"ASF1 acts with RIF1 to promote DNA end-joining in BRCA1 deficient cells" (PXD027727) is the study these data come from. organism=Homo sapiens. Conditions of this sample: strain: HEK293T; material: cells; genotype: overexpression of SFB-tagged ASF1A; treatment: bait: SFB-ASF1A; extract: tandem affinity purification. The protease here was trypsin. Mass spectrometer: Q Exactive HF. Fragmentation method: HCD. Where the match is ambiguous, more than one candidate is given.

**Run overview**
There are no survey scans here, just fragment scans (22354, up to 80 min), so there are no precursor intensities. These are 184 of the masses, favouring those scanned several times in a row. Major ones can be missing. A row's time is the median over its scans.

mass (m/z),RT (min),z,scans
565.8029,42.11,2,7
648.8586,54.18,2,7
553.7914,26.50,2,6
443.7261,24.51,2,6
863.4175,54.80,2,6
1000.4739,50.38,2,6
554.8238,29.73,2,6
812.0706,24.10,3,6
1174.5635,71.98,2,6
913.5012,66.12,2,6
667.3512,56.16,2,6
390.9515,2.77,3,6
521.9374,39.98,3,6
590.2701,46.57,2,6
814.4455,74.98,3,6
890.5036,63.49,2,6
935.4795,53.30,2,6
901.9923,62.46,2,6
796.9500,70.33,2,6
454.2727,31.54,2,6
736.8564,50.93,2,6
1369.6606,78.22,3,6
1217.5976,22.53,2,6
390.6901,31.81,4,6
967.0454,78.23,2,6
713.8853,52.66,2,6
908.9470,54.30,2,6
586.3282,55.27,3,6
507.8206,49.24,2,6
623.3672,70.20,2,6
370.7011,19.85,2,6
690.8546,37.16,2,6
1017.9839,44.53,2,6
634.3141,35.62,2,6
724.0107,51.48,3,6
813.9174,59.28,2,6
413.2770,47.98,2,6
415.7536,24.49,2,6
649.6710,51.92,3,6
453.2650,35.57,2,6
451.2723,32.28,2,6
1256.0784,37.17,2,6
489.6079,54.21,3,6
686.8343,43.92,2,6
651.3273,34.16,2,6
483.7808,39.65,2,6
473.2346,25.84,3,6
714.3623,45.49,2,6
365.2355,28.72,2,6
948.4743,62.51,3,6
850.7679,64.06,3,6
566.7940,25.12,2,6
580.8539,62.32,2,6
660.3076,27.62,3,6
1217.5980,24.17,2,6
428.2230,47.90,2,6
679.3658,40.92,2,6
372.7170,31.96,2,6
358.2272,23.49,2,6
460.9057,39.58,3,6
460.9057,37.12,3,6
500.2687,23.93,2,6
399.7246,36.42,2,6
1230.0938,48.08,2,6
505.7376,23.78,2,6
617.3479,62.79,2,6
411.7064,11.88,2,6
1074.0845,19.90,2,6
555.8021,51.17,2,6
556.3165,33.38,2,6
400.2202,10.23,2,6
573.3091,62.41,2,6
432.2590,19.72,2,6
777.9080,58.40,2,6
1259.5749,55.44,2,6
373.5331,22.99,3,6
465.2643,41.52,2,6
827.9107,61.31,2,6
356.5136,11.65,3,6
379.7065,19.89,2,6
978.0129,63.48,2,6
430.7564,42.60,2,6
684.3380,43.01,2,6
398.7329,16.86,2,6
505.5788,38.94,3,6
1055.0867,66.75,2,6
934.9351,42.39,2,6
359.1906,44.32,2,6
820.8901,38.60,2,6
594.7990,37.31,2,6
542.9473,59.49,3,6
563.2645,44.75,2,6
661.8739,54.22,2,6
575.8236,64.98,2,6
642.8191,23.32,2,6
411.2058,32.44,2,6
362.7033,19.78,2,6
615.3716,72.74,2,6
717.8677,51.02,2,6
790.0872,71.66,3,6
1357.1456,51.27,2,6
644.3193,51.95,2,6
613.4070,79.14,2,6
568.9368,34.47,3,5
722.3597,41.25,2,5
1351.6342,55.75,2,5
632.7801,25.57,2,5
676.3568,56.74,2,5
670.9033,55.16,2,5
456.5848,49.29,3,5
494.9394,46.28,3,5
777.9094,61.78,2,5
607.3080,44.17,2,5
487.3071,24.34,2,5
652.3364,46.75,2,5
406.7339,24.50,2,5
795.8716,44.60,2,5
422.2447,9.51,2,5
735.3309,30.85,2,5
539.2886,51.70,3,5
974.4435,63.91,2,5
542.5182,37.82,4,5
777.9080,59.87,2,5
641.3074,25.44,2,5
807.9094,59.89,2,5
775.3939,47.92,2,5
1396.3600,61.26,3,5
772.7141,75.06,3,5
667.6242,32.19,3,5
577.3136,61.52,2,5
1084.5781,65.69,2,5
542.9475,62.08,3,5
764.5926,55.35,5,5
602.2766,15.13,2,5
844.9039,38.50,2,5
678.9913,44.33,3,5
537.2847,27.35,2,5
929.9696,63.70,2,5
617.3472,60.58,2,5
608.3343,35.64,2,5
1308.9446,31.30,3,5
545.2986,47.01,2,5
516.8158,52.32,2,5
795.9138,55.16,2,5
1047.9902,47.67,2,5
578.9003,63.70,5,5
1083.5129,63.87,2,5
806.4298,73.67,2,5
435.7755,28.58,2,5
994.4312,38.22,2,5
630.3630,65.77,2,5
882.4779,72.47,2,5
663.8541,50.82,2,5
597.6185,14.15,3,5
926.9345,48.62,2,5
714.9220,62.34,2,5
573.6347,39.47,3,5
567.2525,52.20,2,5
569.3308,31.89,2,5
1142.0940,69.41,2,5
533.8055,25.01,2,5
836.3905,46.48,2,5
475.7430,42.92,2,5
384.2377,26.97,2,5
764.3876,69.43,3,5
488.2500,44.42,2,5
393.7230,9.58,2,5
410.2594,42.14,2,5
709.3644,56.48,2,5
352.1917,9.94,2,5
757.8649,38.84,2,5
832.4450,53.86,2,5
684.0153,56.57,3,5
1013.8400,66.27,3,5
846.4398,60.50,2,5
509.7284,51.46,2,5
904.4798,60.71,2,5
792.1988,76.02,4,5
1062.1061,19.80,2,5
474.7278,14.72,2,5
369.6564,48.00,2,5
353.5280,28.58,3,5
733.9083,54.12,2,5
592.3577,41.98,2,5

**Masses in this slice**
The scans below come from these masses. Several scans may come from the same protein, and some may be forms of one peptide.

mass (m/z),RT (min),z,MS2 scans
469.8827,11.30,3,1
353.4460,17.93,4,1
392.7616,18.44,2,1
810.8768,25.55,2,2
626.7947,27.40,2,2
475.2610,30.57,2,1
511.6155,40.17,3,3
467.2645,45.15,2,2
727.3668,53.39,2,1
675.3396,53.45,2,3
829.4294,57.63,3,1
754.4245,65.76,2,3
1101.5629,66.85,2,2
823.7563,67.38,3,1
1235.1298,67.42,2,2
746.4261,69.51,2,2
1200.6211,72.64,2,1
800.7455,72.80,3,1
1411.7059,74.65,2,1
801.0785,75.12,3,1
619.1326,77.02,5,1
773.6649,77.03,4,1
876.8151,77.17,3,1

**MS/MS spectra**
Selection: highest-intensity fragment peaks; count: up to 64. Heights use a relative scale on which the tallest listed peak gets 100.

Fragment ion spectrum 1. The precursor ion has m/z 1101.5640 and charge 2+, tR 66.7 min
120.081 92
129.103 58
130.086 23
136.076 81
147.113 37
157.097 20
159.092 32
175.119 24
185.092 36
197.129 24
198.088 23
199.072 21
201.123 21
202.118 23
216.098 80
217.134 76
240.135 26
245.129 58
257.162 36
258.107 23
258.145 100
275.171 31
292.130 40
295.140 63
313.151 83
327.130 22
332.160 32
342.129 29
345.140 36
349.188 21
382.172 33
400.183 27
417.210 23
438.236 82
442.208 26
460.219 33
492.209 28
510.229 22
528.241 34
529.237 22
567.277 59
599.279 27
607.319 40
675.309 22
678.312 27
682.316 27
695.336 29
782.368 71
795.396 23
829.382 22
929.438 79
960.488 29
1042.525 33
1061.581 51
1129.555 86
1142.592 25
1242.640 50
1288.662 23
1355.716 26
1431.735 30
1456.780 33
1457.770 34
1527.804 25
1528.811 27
Putative peptide: FPSQSQATLLSIFSQEYQK 0.99
Peak identities: imm F (120.081); y1-H2O (129.103); y1-NH3 (130.086); imm Y (136.076); y1 (147.113); internal-PS-CO (157.097); internal-PS (185.092); internal-SQ-H2O (198.088); internal-LS (201.123); internal-SQ (216.098); a2 (217.134); b2 (245.129); y2-H2O (257.162); internal-QE (258.107); y2-NH3 (258.145); y2 (275.171); internal-YQ (292.130); internal-PSQ-H2O (295.140); internal-PSQ (313.151); internal-SQE-H2O (327.130); b3 (332.160); internal-SQE (345.140); internal-PSQS (400.183); y3 (438.236); b4-H2O (442.208); b4 (460.219); internal-FSQE (492.209); internal-PSQSQ (528.241); b5-H2O (529.237); y4 (567.277); internal-PSQSQA (599.279); b6 (675.309); y5-NH3 (678.312); y5 (695.336); y6 (782.368); b8-H2O (829.382); y7 (929.438); b9 (960.488); y8 (1042.525); y9 (1129.555); b11-H2O (1142.592); y10 (1242.640); y11 (1355.716); y12 (1456.780); y13 (1527.804); y13 M+1 (1528.811)

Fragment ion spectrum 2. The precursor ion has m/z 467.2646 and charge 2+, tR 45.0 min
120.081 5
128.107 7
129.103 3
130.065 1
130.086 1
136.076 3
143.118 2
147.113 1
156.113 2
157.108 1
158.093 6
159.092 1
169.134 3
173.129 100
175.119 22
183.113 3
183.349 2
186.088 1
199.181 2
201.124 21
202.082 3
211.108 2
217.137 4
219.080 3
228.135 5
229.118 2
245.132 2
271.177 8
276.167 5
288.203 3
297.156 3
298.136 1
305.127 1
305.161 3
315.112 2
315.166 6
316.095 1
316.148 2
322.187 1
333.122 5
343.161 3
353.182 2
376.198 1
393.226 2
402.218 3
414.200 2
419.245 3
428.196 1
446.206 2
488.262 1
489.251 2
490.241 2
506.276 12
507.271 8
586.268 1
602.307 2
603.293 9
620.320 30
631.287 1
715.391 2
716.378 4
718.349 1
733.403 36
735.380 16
Putative peptide: SIINSMLR 0.99
Peak identities: y1-H2O (157.108); y1-NH3 (158.093); a2 (173.129); y1 (175.119); b2-H2O (183.113); b2 (201.124); internal-NS (202.082); internal-ML-CO (217.137); internal-SM (219.080); internal-IN (228.135); internal-ML (245.132); y2-NH3 (271.177); y2 (288.203); internal-INS-H2O (297.156); internal-NSM-H2O (315.112); internal-INS (315.166); internal-NSM (333.122); y3-NH3 (402.218); y3 (419.245); internal-INSM (446.206); y4-H2O (488.262); y4-NH3 (489.251); y4 (506.276); y5-H2O (602.307); y5-NH3 (603.293); y5 (620.320); y6-H2O (715.391); y6-NH3 (716.378); y6 (733.403)
Likely co-fragmented peptide: SLDINAFR [z=2] - b3 (316.148); y2 (322.187); y3 (393.226); y4 (507.271); y6 (735.380)

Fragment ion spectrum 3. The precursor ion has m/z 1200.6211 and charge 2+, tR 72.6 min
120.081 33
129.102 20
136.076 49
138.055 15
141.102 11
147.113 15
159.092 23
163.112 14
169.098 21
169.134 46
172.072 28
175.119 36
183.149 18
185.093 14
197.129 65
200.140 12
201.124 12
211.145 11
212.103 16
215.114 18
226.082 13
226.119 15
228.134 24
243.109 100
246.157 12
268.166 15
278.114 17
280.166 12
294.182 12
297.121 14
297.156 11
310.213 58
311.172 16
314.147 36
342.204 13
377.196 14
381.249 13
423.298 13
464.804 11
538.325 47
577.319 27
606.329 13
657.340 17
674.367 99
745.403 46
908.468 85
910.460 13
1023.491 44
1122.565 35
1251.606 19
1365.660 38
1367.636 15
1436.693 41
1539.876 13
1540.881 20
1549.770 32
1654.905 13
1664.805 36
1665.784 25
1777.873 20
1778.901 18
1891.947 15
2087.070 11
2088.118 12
Putative peptide: NGAAPVLLDLANEVDYAPSLMAR 0.99
Peak identities: imm Y (136.076); internal-AP-CO (141.102); internal-AP (169.098); internal-PV-CO (169.134); b2 (172.072); y1 (175.119); internal-PS (185.093); internal-PV (197.129); internal-SL (201.124); a3 (215.114); b3-NH3 (226.082); b3 (243.109); y2 (246.157); internal-APV (268.166); b4-NH3 (297.121); internal-GAAP (297.156); internal-PVL (310.213); b4 (314.147); internal-LLD (342.204); y3 (377.196); internal-APVL (381.249); internal-PVLL (423.298); internal-PVLLD (538.325); y5 (577.319); b7-NH3 (606.329); y6-NH3 (657.340); y6 (674.367); y7 (745.403); y8 (908.468); y9 (1023.491); y10 (1122.565); y11 (1251.606); y12 (1365.660); y13 (1436.693); y14 (1549.770); y15 (1664.805); y16 (1777.873); y19 (2087.070)

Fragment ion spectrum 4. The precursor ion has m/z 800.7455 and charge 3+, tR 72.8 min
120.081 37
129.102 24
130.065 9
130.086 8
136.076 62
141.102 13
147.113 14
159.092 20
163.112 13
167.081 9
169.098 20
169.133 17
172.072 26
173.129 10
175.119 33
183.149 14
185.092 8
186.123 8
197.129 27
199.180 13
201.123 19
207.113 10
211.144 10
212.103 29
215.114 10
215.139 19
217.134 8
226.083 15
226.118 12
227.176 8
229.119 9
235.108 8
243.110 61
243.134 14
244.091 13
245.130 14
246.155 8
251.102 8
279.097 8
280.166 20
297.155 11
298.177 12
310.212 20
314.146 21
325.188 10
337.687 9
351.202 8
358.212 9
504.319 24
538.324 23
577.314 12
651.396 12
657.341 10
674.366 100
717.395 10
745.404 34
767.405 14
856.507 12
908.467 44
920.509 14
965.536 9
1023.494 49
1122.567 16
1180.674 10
The same neutral mass as scan 3, in a different charge state and at about the same time. Recurring here: that scan's y1, y2, y5, y6, y7, y8, y9 and y10.
Putative peptide: NGAAPVLLDLANEVDYAPSLMAR 0.99
Peak identities: imm Y (136.076); internal-AP-CO (141.102); internal-PS-H2O (167.081); internal-AP (169.098); internal-PV-CO (169.133); b2 (172.072); internal-SL-CO (173.129); y1 (175.119); internal-PS (185.092); internal-PV (197.129); internal-LL-CO (199.180); internal-SL (201.123); internal-YA-CO (207.113); a3 (215.114); b3-NH3 (226.083); internal-LL (227.176); internal-LD (229.119); internal-YA (235.108); b3 (243.110); y2 (246.155); internal-DY-CO (251.102); internal-DY (279.097); internal-PSL-H2O (280.166); internal-GAAP (297.155); internal-PSL (298.177); internal-PVL (310.212); b4 (314.146); y6++ (337.687); internal-PVLLD (538.324); y5 (577.314); y6-NH3 (657.341); y6 (674.366); y7 (745.404); y8 (908.467); y9 (1023.494); y10 (1122.567)

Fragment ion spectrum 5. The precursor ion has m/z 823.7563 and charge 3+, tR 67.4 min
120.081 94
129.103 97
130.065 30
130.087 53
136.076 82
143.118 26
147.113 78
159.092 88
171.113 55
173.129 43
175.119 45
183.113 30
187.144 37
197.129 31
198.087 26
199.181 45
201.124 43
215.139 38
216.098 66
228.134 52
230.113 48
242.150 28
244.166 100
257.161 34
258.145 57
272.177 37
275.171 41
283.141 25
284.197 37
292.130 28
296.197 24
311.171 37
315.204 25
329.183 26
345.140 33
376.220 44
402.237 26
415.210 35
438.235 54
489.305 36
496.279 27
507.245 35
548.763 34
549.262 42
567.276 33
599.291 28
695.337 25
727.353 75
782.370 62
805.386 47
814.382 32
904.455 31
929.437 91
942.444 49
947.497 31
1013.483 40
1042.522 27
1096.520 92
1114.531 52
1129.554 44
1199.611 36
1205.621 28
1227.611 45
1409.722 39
Relative to scan 1, this peptide measures about 267.13 Da heavier. The peaks in common include scan 1's y2, y3, y4, y5, y6, y7, y8 and y9. Shifted by that mass: that scan's b3 to 599.291 (b5 here), b4 to 727.353 (b6 here), b6 to 942.444 (b8 here), b9 to 1227.611 (b11 here).
Putative peptide: [Gln->pyro-Glu]-QRFPSQSQATLLSIFSQEYQK 0.99
Peak identities: imm F (120.081); y1-H2O (129.103); y1-NH3 (130.087); imm Y (136.076); y1 (147.113); internal-LS-CO (173.129); internal-LS-H2O (183.113); internal-TL-CO (187.144); internal-TL-H2O (197.129); internal-SQ-H2O (198.087); internal-LS (201.124); internal-TL (215.139); internal-SQ (216.098); y2-H2O (257.161); y2-NH3 (258.145); y2 (275.171); internal-YQ (292.130); internal-SQE (345.140); b3 (415.210); y3 (438.235); b9++ (507.245); b10-H2O++ (548.763); y4-H2O (549.262); y4 (567.276); b5 (599.291); y5 (695.337); b6 (727.353); y6 (782.370); b7 (814.382); y7 (929.437); b8 (942.444); b9 (1013.483); y8 (1042.522); b10-H2O (1096.520); b10 (1114.531); y9 (1129.554); a11 (1199.611); b11 (1227.611); b13-H2O (1409.722)

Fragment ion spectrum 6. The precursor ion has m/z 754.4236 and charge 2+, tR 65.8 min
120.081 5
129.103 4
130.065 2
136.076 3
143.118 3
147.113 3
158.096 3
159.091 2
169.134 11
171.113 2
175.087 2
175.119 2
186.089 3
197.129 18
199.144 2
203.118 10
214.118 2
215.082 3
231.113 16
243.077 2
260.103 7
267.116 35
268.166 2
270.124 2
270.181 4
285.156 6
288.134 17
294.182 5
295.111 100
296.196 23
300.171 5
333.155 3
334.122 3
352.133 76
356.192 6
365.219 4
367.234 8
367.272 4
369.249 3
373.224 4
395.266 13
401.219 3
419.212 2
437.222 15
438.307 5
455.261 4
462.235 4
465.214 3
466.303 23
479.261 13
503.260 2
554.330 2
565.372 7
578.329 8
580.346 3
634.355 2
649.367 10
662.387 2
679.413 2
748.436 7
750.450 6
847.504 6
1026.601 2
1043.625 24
Putative peptide: M[Oxidation]FGIPVVVAVNAFK 0.99
Peak identities: imm F (120.081); y1-H2O (129.103); internal-GI-CO (143.118); y1 (147.113); internal-PV-CO (169.134); internal-GI (171.113); internal-NA (186.089); internal-PV (197.129); internal-VV (199.144); internal-VN (214.118); b2-CH4SO (231.113); a2 (267.116); internal-GIP (268.166); internal-VVA (270.181); internal-AVN (285.156); b3-CH4SO (288.134); y2 (294.182); b2 (295.111); internal-PVV (296.196); internal-NAF (333.155); b3-H2O (334.122); b3 (352.133); internal-AVNA (356.192); y3 (365.219); internal-GIPV (367.234); internal-VVVA (369.249); internal-PVVV (395.266); b4-CH4SO (401.219); a4 (437.222); y4-NH3 (462.235); b4 (465.214); internal-PVVVA (466.303); y4 (479.261); internal-PVVVAV (565.372); y5 (578.329); y6 (649.367); y7 (748.436); y8 (847.504); y10-NH3 (1026.601); y10 (1043.625)

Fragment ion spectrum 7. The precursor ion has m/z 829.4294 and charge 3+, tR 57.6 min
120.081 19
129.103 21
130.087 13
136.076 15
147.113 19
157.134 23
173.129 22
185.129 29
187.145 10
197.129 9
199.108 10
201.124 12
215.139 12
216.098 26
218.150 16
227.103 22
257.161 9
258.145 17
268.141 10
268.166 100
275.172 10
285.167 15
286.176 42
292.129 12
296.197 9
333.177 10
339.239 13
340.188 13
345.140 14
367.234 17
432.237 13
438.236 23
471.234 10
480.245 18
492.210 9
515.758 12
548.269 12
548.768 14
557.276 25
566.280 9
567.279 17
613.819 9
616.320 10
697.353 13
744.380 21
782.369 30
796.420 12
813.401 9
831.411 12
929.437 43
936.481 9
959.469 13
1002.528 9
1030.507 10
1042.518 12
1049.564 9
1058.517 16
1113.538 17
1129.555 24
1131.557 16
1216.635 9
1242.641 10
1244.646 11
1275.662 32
Compared with scan 5, the neutral mass is about 17.02 Da heavier. Shared peaks include that scan's y1, y2, y3, y4, y6, y7, y8 and y9. Moved by the same mass: scan 5's b3 to 432.237, b5 to 616.320, b6 to 744.380, b7 to 831.411, b8 to 959.469.
Putative peptide: QRFPSQSQATLLSIFSQEYQK 0.98
Peak identities: imm F (120.081); y1-H2O (129.103); y1-NH3 (130.087); imm Y (136.076); y1 (147.113); internal-LS-CO (173.129); internal-TL-CO (187.145); internal-TL-H2O (197.129); internal-LS (201.124); internal-TL (215.139); internal-SQ (216.098); y2-H2O (257.161); y2-NH3 (258.145); b2-NH3 (268.141); internal-ATL-H2O (268.166); y2 (275.172); b2 (285.167); internal-ATL (286.176); internal-YQ (292.129); internal-SQE (345.140); b3 (432.237); y3 (438.236); b8-H2O++ (471.234); internal-FSQE (492.210); b9++ (515.758); b10-H2O++ (557.276); b10++ (566.280); y4 (567.279); b11-H2O++ (613.819); b5 (616.320); b6 (744.380); y6 (782.369); b7-H2O (813.401); b7 (831.411); y7 (929.437); b8 (959.469); b9 (1030.507); y8 (1042.518); b10-H2O (1113.538); y9 (1129.555); b10 (1131.557); y10 (1242.641); b11 (1244.646)

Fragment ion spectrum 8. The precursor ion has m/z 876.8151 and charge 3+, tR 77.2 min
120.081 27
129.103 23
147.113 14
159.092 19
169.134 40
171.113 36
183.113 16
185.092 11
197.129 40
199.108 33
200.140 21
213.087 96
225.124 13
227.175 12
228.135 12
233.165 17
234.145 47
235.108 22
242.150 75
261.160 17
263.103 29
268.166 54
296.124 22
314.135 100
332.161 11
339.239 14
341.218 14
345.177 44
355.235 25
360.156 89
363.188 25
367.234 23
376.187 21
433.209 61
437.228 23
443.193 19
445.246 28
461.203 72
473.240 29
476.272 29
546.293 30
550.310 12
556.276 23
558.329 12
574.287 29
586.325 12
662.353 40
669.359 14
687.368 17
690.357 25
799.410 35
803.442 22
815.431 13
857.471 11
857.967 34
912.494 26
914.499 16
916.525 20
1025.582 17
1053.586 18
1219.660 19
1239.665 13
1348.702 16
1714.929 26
Putative peptide: TPDFILQVPVAVEGHIIHWIESK 0.99
Peak identities: imm F (120.081); y1-H2O (129.103); y1 (147.113); imm W (159.092); internal-VP-CO (169.134); a2 (171.113); internal-PD-CO (185.092); internal-VP (197.129); b2 (199.108); internal-QV-CO (200.140); internal-PD (213.087); internal-IL (227.175); internal-QV (228.135); internal-FI-CO (233.165); y2 (234.145); internal-DF-CO (235.108); internal-LQ (242.150); internal-FI (261.160); internal-DF (263.103); internal-PVA (268.166); b3-H2O (296.124); b3 (314.135); internal-LQV (341.218); y3-H2O (345.177); internal-ILQ (355.235); internal-PDF (360.156); y3 (363.188); internal-VPVA (367.234); internal-DFI (376.187); a4 (433.209); internal-IHW (437.228); b4-H2O (443.193); b4 (461.203); internal-PDFI (473.240); y4 (476.272); a5 (546.293); internal-IIHW (550.310); b5-H2O (556.276); b5 (574.287); internal-PDFIL (586.325); y5 (662.353); b6-H2O (669.359); b6 (687.368); y6 (799.410); b7 (815.431); y15++ (857.967); y7 (912.494); b8 (914.499); y8 (1025.582); y10 (1219.660); y11 (1348.702); y15 (1714.929)

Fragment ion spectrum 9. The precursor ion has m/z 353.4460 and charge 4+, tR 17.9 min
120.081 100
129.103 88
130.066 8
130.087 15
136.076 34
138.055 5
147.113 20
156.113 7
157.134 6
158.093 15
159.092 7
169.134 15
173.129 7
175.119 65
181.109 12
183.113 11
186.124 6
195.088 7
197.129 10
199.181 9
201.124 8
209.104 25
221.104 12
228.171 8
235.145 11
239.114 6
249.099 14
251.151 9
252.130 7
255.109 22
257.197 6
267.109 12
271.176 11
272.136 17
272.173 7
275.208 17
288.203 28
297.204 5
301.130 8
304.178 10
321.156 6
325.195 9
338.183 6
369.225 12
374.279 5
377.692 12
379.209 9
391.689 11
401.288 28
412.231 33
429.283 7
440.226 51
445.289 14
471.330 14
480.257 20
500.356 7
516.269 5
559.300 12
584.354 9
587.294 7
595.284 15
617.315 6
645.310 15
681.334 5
Putative peptide: HAIGHEHEVLLR 0.99
Peak identities: y1-NH3 (158.093); y1 (175.119); a2 (181.109); b2 (209.104); y2-NH3 (271.176); y2 (288.203); b3-H2O (304.178); b4 (379.209); b7++ (391.689); y3 (401.288); y4 (500.356); b5 (516.269); a6 (617.315); b6 (645.310)

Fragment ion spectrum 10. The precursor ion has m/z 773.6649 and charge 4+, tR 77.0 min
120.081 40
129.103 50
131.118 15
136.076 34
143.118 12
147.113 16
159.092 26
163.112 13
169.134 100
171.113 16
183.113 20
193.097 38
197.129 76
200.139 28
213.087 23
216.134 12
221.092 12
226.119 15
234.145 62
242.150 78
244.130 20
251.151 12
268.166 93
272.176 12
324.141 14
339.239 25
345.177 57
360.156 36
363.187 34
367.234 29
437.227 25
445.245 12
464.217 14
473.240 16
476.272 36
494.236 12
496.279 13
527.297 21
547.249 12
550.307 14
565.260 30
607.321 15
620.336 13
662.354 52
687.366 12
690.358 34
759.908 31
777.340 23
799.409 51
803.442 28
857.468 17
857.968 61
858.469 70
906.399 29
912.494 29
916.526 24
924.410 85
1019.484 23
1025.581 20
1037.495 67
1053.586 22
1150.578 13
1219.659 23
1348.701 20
Compared with scan 8, the neutral mass is about 463.21 Da heavier. The peaks in common include that scan's y4, y5, y6, y7, y8, y10, y11 and y15++. Shifted by that mass: that scan's b3 to 777.340 (b7 here), b4 to 924.410 (b8 here), b5 to 1037.495 (b9 here), b6 to 1150.578 (b10 here).
Putative peptide: GYDKTPDFILQVPVAVEGHIIHWIESK 0.99
Peak identities: imm F (120.081); y1-H2O (129.103); imm Y (136.076); internal-VA-CO (143.118); y1 (147.113); imm W (159.092); internal-VP-CO (169.134); internal-VA (171.113); a2 (193.097); internal-VP (197.129); internal-PD (213.087); y2-H2O (216.134); b2 (221.092); y2 (234.145); internal-LQ (242.150); internal-DK (244.130); internal-HI (251.151); internal-PVA (268.166); y3-H2O (345.177); internal-PDF (360.156); y3 (363.187); internal-VPVA (367.234); internal-IHW (437.227); b4 (464.217); internal-PDFI (473.240); y4 (476.272); internal-PVAVE (496.279); b5-H2O (547.249); b5 (565.260); y5 (662.354); y13++ (759.908); b7 (777.340); y6 (799.409); y15++ (857.968); y15++ M+1 (858.469); b8-H2O (906.399); y7 (912.494); b8 (924.410); b9-H2O (1019.484); y8 (1025.581); b9 (1037.495); b10 (1150.578); y10 (1219.659); y11 (1348.701)

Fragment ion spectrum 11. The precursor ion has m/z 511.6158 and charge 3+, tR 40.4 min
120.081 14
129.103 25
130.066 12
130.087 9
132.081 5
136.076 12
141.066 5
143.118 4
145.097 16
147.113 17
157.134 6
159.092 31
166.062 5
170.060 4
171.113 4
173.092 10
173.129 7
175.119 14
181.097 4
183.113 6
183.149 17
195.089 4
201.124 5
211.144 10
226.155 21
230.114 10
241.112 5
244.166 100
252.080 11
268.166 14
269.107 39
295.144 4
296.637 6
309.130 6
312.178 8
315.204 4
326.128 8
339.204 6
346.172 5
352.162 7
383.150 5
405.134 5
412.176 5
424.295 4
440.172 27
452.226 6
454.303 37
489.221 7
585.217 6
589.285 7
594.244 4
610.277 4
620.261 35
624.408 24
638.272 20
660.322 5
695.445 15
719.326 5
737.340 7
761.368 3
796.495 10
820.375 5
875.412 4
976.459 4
Putative peptide: MHGGGPTVTAGLPLPK 0.99
Peak identities: y1-H2O (129.103); y1-NH3 (130.087); internal-GL-CO (143.118); internal-TA-CO (145.097); y1 (147.113); internal-GL (171.113); internal-TA (173.092); internal-TV-CO (173.129); internal-TV-H2O (183.113); internal-LP-CO (183.149); internal-HG (195.089); internal-TV (201.124); internal-LP (211.144); y2-H2O (226.155); internal-TAG (230.114); a2 (241.112); y2 (244.166); internal-GLP (268.166); b2 (269.107); internal-HGGG (309.130); b3 (326.128); internal-AGLP (339.204); b4 (383.150); a5 (412.176); b5 (440.172); y4 (454.303); a7 (610.277); b7-H2O (620.261); y6 (624.408); b7 (638.272); y7 (695.445); b8-H2O (719.326); b8 (737.340); y8 (796.495); b9-H2O (820.375)

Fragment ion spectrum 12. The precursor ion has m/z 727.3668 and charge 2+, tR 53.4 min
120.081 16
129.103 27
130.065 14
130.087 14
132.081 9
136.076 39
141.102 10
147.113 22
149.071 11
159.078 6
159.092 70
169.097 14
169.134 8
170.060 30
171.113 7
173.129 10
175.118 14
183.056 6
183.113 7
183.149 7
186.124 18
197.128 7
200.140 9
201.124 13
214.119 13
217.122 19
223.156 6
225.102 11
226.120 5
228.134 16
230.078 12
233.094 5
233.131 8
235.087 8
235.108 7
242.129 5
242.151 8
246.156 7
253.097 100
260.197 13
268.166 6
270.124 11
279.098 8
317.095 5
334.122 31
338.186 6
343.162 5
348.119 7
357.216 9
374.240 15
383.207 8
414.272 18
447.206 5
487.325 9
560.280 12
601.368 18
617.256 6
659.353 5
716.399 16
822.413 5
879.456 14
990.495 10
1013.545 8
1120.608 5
Putative peptide: WM[Oxidation]IQYN[Deamidated]NLNLK 0.90
Peak identities: y1-H2O (129.103); y1-NH3 (130.087); imm Y (136.076); y1 (147.113); imm W (159.092); y2 (260.197); b2-CH4SO (270.124); b2 (334.122); internal-N[Deamidated]NL (343.162); y3-NH3 (357.216); y3 (374.240); b3-CH4SO (383.207); b3 (447.206); y4 (487.325); y5 (601.368); y6 (716.399); y7 (879.456); y8-NH3 (990.495); y9 (1120.608)

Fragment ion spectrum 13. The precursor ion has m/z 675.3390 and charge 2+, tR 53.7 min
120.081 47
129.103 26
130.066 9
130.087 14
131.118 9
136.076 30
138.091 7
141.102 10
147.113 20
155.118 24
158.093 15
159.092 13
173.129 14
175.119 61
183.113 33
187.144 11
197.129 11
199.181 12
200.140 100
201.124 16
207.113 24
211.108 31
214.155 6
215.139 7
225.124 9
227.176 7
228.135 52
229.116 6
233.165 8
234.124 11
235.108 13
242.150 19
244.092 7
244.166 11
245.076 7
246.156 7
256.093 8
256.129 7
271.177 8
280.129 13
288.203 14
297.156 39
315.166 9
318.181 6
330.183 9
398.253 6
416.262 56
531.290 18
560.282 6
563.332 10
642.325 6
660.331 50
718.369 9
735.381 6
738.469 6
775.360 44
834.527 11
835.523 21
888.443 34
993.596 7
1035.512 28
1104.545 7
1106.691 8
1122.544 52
Putative peptide: NLSFLDEDQLR 0.99
Peak identities: imm F (120.081); y1-NH3 (158.093); internal-LS-CO (173.129); y1 (175.119); internal-LS-H2O (183.113); a2 (200.140); internal-LS (201.124); internal-SF-CO (207.113); b2-NH3 (211.108); internal-QL-CO (214.155); b2 (228.135); internal-SF (235.108); internal-QL (242.150); internal-DQ (244.092); internal-DE (245.076); y2-NH3 (271.177); y2 (288.203); b3-H2O (297.156); b3 (315.166); y3-H2O (398.253); y3 (416.262); y4 (531.290); y5-H2O (642.325); y5 (660.331); y6 (775.360); y7 (888.443); y8 (1035.512); y9 (1122.544)

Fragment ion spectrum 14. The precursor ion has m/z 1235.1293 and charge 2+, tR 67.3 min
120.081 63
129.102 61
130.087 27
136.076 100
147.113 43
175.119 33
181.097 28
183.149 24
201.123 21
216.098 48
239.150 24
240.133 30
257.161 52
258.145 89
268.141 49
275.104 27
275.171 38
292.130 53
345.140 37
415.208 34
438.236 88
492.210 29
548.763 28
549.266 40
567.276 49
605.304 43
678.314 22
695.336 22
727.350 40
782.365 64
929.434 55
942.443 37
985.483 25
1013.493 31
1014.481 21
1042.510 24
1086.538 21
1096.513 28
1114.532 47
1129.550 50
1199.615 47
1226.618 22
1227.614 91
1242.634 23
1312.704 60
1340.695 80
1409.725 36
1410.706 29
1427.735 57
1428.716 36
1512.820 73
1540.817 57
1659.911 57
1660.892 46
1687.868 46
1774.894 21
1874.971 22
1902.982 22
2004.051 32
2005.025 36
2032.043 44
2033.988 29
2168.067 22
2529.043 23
Same neutral mass as scan 5, at another charge and at about the same time. Shared peaks include scan 5's y2, y3, y4, y5, y6, y7, y8 and y9.
Putative peptide: [Gln->pyro-Glu]-QRFPSQSQATLLSIFSQEYQK 0.99
Peak identities: imm F (120.081); y1-H2O (129.102); y1-NH3 (130.087); imm Y (136.076); y1 (147.113); internal-LS (201.123); internal-SQ (216.098); y2-H2O (257.161); y2-NH3 (258.145); b2 (268.141); y2 (275.171); internal-YQ (292.130); internal-SQE (345.140); b3 (415.208); y3 (438.236); internal-FSQE (492.210); b10-H2O++ (548.763); y4-H2O (549.266); y4 (567.276); b11-H2O++ (605.304); y5-NH3 (678.314); y5 (695.336); b6 (727.350); y6 (782.365); y7 (929.434); b8 (942.443); a9 (985.483); b9 (1013.493); y8 (1042.510); a10 (1086.538); b10-H2O (1096.513); b10 (1114.532); y9 (1129.550); a11 (1199.615); parent-NH3++ (1226.618); b11 (1227.614); y10 (1242.634); a12 (1312.704); b12 (1340.695); b13-H2O (1409.725); b13-NH3 (1410.706); b13 (1427.735); a14 (1512.820); b14 (1540.817); b15 (1687.868); b16 (1774.894); a17 (1874.971); b17 (1902.982); b18 (2032.043)

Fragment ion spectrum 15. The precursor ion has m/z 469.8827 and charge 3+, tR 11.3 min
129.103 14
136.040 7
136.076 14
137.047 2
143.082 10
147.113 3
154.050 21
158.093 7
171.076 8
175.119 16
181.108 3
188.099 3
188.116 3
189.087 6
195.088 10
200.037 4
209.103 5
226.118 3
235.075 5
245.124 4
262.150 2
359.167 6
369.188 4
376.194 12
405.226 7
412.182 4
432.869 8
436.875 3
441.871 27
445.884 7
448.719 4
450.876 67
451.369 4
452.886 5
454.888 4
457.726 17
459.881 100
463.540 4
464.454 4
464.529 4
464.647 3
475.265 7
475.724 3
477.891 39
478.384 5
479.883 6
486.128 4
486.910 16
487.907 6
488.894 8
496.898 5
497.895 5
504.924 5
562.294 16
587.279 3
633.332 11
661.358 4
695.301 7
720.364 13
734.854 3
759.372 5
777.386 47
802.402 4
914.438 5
Putative peptide: SM[Oxidation]TSAHGSASVNSR 0.99
Peak identities: y1-NH3 (158.093); b2-CH4SO (171.076); y1 (175.119); b2 (235.075); y2-NH3 (245.124); y2 (262.150); y3-NH3 (359.167); y3 (376.194); y9-H2O++ (448.719); y9++ (457.726); y4 (475.265); y5 (562.294); y12++ (587.279); y6 (633.332); y7 (720.364); y8-H2O (759.372); y8 (777.386); y9 (914.438)

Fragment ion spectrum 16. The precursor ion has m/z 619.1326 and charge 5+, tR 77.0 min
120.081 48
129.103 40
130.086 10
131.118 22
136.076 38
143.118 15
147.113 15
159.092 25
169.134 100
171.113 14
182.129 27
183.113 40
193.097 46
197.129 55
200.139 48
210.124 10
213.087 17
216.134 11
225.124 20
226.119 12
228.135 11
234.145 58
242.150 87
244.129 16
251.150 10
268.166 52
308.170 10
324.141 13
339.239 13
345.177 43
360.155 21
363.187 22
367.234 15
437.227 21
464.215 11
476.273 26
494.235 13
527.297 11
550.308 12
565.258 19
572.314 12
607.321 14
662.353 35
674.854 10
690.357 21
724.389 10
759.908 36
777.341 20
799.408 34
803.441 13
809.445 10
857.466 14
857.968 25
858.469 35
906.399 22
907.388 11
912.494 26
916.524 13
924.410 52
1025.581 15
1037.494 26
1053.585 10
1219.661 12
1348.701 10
Same neutral mass as scan 10, in a different charge state and at about the same time. Recurring here: scan 10's y5, y6, y7, y8, y10, y11, y13++ and y15++.
Putative peptide: GYDKTPDFILQVPVAVEGHIIHWIESK 0.99
Peak identities: imm F (120.081); y1-H2O (129.103); y1-NH3 (130.086); imm Y (136.076); internal-VA-CO (143.118); y1 (147.113); imm W (159.092); internal-VP-CO (169.134); internal-VA (171.113); a2 (193.097); internal-VP (197.129); internal-QV-CO (200.139); internal-PD (213.087); y2-H2O (216.134); internal-QV (228.135); y2 (234.145); internal-LQ (242.150); internal-DK (244.129); internal-HI (251.150); internal-PVA (268.166); internal-GHI (308.170); y3-H2O (345.177); internal-PDF (360.155); y3 (363.187); internal-VPVA (367.234); internal-IHW (437.227); b4 (464.215); y4 (476.273); b5 (565.258); y15+++ (572.314); y5 (662.353); y11++ (674.854); y12++ (724.389); y13++ (759.908); b7 (777.341); y6 (799.408); y14++ (809.445); y15++ (857.968); y15++ M+1 (858.469); b8-H2O (906.399); b8-NH3 (907.388); y7 (912.494); b8 (924.410); y8 (1025.581); b9 (1037.494); y10 (1219.661); y11 (1348.701)

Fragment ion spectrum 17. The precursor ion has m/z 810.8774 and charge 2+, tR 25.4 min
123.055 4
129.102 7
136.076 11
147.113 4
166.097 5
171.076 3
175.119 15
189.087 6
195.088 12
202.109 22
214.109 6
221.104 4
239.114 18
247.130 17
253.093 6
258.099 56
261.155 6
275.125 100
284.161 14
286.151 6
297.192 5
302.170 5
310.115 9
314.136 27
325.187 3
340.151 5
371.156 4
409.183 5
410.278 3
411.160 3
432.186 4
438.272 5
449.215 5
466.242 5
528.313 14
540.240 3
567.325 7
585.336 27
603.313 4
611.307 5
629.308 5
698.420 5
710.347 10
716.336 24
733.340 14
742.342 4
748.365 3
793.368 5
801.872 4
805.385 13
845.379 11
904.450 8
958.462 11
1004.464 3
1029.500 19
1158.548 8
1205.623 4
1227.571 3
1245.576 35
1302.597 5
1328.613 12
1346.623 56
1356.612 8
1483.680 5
Putative peptide: HHTSEAIESYYQR 0.99
Peak identities: imm Y (136.076); internal-TS-H2O (171.076); y1 (175.119); internal-TS (189.087); internal-HT-H2O (221.104); internal-HT (239.114); a2 (247.130); b2 (275.125); y2-NH3 (286.151); y3-NH3 (449.215); y3 (466.242); y4 (629.308); y5 (716.336); y12-H2O++ (733.340); y12++ (742.342); parent-H2O++ (801.872); y6 (845.379); y7 (958.462); y8 (1029.500); y9 (1158.548); y10-H2O (1227.571); y10 (1245.576); y11-H2O (1328.613); y11 (1346.623); y12 (1483.680)

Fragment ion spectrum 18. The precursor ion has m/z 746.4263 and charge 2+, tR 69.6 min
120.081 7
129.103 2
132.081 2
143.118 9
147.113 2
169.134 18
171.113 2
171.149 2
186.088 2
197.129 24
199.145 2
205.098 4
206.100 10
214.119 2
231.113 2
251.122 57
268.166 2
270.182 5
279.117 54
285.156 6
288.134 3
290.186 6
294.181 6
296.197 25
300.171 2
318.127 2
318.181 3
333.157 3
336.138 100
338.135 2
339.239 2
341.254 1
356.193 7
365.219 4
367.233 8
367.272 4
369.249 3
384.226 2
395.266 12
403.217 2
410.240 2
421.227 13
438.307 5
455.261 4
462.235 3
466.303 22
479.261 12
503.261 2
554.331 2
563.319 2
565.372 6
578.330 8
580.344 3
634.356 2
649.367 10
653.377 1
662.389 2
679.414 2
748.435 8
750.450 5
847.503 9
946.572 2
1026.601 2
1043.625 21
Against scan 6, this peptide measures about 15.99 Da lighter. The peaks in common include that scan's y2, y3, y4, y5, y6, y7, y8 and y10. Shifted by that mass: scan 6's b2 to 279.117, b3 to 336.138.
Putative peptide: MFGIPVVVAVNAFK 0.99
Peak identities: imm F (120.081); y1-H2O (129.103); internal-GI-CO (143.118); y1 (147.113); internal-PV-CO (169.134); internal-GI (171.113); internal-VV-CO (171.149); internal-NA (186.088); internal-PV (197.129); internal-VV (199.145); internal-FG (205.098); internal-VN (214.119); a2 (251.122); internal-GIP (268.166); internal-VVA (270.182); b2 (279.117); internal-AVN (285.156); y2 (294.181); internal-PVV (296.197); b3-H2O (318.127); internal-FGI (318.181); internal-NAF (333.157); b3 (336.138); internal-AVNA (356.193); y3 (365.219); internal-GIPV (367.233); internal-VVVA (369.249); internal-VAVN (384.226); internal-PVVV (395.266); y4-NH3 (462.235); internal-PVVVA (466.303); y4 (479.261); internal-PVVVAV (565.372); y5 (578.330); y6 (649.367); y7 (748.435); y8 (847.503); y9 (946.572); y10-NH3 (1026.601); y10 (1043.625)

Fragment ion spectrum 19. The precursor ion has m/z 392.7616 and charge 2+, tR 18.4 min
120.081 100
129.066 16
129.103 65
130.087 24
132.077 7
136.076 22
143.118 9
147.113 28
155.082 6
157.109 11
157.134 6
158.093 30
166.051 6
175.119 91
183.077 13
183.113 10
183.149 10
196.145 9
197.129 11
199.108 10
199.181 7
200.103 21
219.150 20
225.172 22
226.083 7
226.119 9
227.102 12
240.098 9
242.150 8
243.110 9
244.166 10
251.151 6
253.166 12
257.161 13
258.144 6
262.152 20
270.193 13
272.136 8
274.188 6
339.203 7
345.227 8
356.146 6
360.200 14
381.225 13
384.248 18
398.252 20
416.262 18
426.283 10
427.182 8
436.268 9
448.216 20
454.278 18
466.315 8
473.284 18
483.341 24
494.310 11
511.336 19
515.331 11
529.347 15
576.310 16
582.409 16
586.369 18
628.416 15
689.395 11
Putative peptide: RIIGAVR 0.50; else RLLGAVR 0.50
The I/L forms fit the peaks equally well.
Peak identities (best match): y1-H2O (157.109); y1-NH3 (158.093); y1 (175.119); internal-IGA (242.150); b2-NH3 (253.166); y2-NH3 (257.161); b2 (270.193); y2 (274.188); y3 (345.227); parent-NH3++ (384.248); a5 (483.341); b5-NH3 (494.310); b5 (511.336); y5 (515.331); y6 (628.416)

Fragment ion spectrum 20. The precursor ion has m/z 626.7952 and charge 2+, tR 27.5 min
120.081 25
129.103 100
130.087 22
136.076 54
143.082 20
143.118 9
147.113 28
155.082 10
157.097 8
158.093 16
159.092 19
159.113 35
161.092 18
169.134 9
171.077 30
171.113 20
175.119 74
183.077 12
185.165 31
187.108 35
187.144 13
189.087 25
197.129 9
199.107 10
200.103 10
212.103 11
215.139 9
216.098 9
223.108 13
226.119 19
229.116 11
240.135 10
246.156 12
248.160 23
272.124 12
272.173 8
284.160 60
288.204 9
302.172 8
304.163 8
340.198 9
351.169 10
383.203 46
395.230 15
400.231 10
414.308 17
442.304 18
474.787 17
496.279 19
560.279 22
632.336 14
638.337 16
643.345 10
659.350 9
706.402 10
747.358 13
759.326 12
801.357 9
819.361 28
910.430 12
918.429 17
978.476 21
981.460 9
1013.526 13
Putative peptide: GDVAYDEAKER 0.98
Peak identities: imm Y (136.076); y1-NH3 (158.093); y1 (175.119); b3 (272.124); y2 (304.163); y5 (632.336); y6 (747.358); y7 (910.430); y8 (981.460)

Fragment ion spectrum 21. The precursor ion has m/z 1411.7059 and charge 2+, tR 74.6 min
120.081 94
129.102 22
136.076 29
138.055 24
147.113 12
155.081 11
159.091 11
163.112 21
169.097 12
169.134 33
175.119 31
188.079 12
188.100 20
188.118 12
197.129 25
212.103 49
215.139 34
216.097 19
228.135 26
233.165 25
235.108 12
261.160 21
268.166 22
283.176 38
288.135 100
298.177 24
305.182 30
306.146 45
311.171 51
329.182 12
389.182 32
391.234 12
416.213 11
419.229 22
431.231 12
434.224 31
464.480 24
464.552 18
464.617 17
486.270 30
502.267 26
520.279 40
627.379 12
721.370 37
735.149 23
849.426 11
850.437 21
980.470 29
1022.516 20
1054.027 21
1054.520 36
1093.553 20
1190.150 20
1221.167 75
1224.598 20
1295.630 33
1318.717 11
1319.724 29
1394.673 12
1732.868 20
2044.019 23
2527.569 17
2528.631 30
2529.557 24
Putative peptide: ASFITPVPGGVGPM[Oxidation]TVAMLMQSTVESAK 0.90
Peak identities: imm F (120.081); y1-H2O (129.102); y1 (147.113); internal-PGG (212.103); b3-H2O (288.135); internal-TPV (298.177); y3 (305.182); b3 (306.146); internal-VPGG (311.171); a4 (391.234); y4-H2O (416.213); b4 (419.229); y4 (434.224); b5-H2O (502.267); b5 (520.279); y7 (721.370); y8 (849.426); y9 (980.470); y21++ (1054.027); y21++ M+1 (1054.520); y10 (1093.553); y11 (1224.598); y12 (1295.630); y17-CH4SO (1732.868)

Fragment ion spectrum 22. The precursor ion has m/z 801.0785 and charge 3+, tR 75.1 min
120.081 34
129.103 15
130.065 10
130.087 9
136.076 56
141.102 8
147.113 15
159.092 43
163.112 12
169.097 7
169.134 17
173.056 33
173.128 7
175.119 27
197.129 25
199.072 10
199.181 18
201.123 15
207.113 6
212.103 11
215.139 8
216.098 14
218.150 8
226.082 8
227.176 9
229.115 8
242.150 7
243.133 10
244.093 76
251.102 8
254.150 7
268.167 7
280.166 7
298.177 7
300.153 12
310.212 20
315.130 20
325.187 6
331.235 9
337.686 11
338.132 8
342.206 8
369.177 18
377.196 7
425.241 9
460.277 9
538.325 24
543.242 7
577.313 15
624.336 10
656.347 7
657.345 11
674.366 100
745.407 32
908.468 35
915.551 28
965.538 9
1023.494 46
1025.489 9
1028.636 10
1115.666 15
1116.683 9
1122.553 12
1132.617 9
Relative to scan 3, the neutral mass is about 0.99 Da heavier. Shared peaks include scan 3's y1, y3, y5, y6, y7, y8, y9 and y10. Moved by the same mass: scan 3's b2 to 173.056, b3 to 244.093, b4 to 315.130.
Putative peptide: N[Deamidated]GAAPVLLDLANEVDYAPSLMAR 0.98
Peak identities: imm Y (136.076); internal-AP-CO (141.102); internal-AP (169.097); internal-PV-CO (169.134); b2 (173.056); internal-SL-CO (173.128); y1 (175.119); internal-PV (197.129); internal-LL-CO (199.181); internal-SL (201.123); a3 (216.098); b3-H2O (226.082); internal-LL (227.176); b3 (244.093); internal-APV (268.167); internal-PSL-H2O (280.166); internal-PSL (298.177); internal-PVL (310.212); b4 (315.130); y6++ (337.686); y3 (377.196); internal-PVLLD (538.325); y5 (577.313); b7 (624.336); y6-NH3 (657.345); y6 (674.366); y7 (745.407); y8 (908.468); b10 (965.538); y9 (1023.494); y10 (1122.553)

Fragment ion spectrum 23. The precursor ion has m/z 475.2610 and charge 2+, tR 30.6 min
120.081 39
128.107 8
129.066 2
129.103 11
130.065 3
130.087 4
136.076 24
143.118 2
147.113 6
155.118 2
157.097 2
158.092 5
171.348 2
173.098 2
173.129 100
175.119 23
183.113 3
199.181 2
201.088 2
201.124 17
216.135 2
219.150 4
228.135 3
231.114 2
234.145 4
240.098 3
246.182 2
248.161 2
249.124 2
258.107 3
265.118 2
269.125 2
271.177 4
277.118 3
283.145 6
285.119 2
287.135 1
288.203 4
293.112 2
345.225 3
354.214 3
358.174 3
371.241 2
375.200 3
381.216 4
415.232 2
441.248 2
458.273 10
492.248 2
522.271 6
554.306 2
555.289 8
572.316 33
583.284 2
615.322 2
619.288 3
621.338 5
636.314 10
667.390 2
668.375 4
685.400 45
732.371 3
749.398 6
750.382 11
Relative to scan 2, this peptide measures about 15.99 Da heavier. Recurring here: that scan's b2, y1 and y2. Shifted by that mass: that scan's y4 to 522.271, y5 to 636.314, y6 to 749.398.
Putative peptide: SIINSM[Oxidation]LR 0.99
Peak identities: y1-NH3 (158.092); a2 (173.129); y1 (175.119); b2-H2O (183.113); b2 (201.124); y2-NH3 (271.177); y2 (288.203); y3-CH4SO (371.241); y6++ (375.200); y4-CH4SO (458.273); y4 (522.271); y5-CH4SO (572.316); y5-NH3 (619.288); y5 (636.314); y6-CH4SO (685.400); y6-NH3 (732.371); y6 (749.398)

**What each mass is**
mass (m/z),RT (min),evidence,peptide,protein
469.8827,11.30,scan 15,SM[Oxidation]TSAHGSASVNSR,CEP170
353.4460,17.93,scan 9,HAIGHEHEVLLR,CDIN1
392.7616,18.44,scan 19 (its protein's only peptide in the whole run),RIIGAVR (I or L uncertain),ACE (or a close relative) (rests on one peptide)
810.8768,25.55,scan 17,HHTSEAIESYYQR,CDIN1
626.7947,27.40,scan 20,GDVAYDEAKER,MTHFD1
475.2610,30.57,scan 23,SIINSM[Oxidation]LR,CDIN1
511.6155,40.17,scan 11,MHGGGPTVTAGLPLPK,MTHFD1
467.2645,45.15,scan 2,SIINSMLR,CDIN1
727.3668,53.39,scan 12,WM[Oxidation]IQYN[Deamidated]NLNLK,MTHFD1
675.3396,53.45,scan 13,NLSFLDEDQLR,CDIN1
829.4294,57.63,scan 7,QRFPSQSQATLLSIFSQEYQK,CDIN1
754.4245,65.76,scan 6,M[Oxidation]FGIPVVVAVNAFK,MTHFD1
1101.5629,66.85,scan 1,FPSQSQATLLSIFSQEYQK,CDIN1
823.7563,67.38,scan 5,[Gln->pyro-Glu]-QRFPSQSQATLLSIFSQEYQK,CDIN1
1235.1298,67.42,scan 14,[Gln->pyro-Glu]-QRFPSQSQATLLSIFSQEYQK,CDIN1
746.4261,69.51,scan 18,MFGIPVVVAVNAFK,MTHFD1
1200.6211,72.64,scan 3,NGAAPVLLDLANEVDYAPSLMAR,CDIN1
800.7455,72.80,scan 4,NGAAPVLLDLANEVDYAPSLMAR,CDIN1
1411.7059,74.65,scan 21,ASFITPVPGGVGPM[Oxidation]TVAMLMQSTVESAK,MTHFD1
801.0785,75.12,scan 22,N[Deamidated]GAAPVLLDLANEVDYAPSLMAR,CDIN1
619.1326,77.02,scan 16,GYDKTPDFILQVPVAVEGHIIHWIESK,CDIN1
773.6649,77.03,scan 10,GYDKTPDFILQVPVAVEGHIIHWIESK,CDIN1
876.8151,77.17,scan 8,TPDFILQVPVAVEGHIIHWIESK,CDIN1

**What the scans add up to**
- Scans 1, 2, 3, 4, 5, 7, 8, 9, 10, 13, 14, 16, 17, 22 and 23: 9 peptides of CDAN1-interacting nuclease 1 (CDIN1, Q9Y2V0). These scans cover residues 30-50, 59-71, 79-101, 119-126, 159-170, 177-187 and 190-216 of its 281 residues.
- Scans 6, 11, 12, 18, 20 and 21: 5 peptides of C-1-tetrahydrofolate synthase, cytoplasmic (MTHFD1, P11586). These scans cover residues 254-292, 303-313, 706-721 and 747-760 of its 935 residues.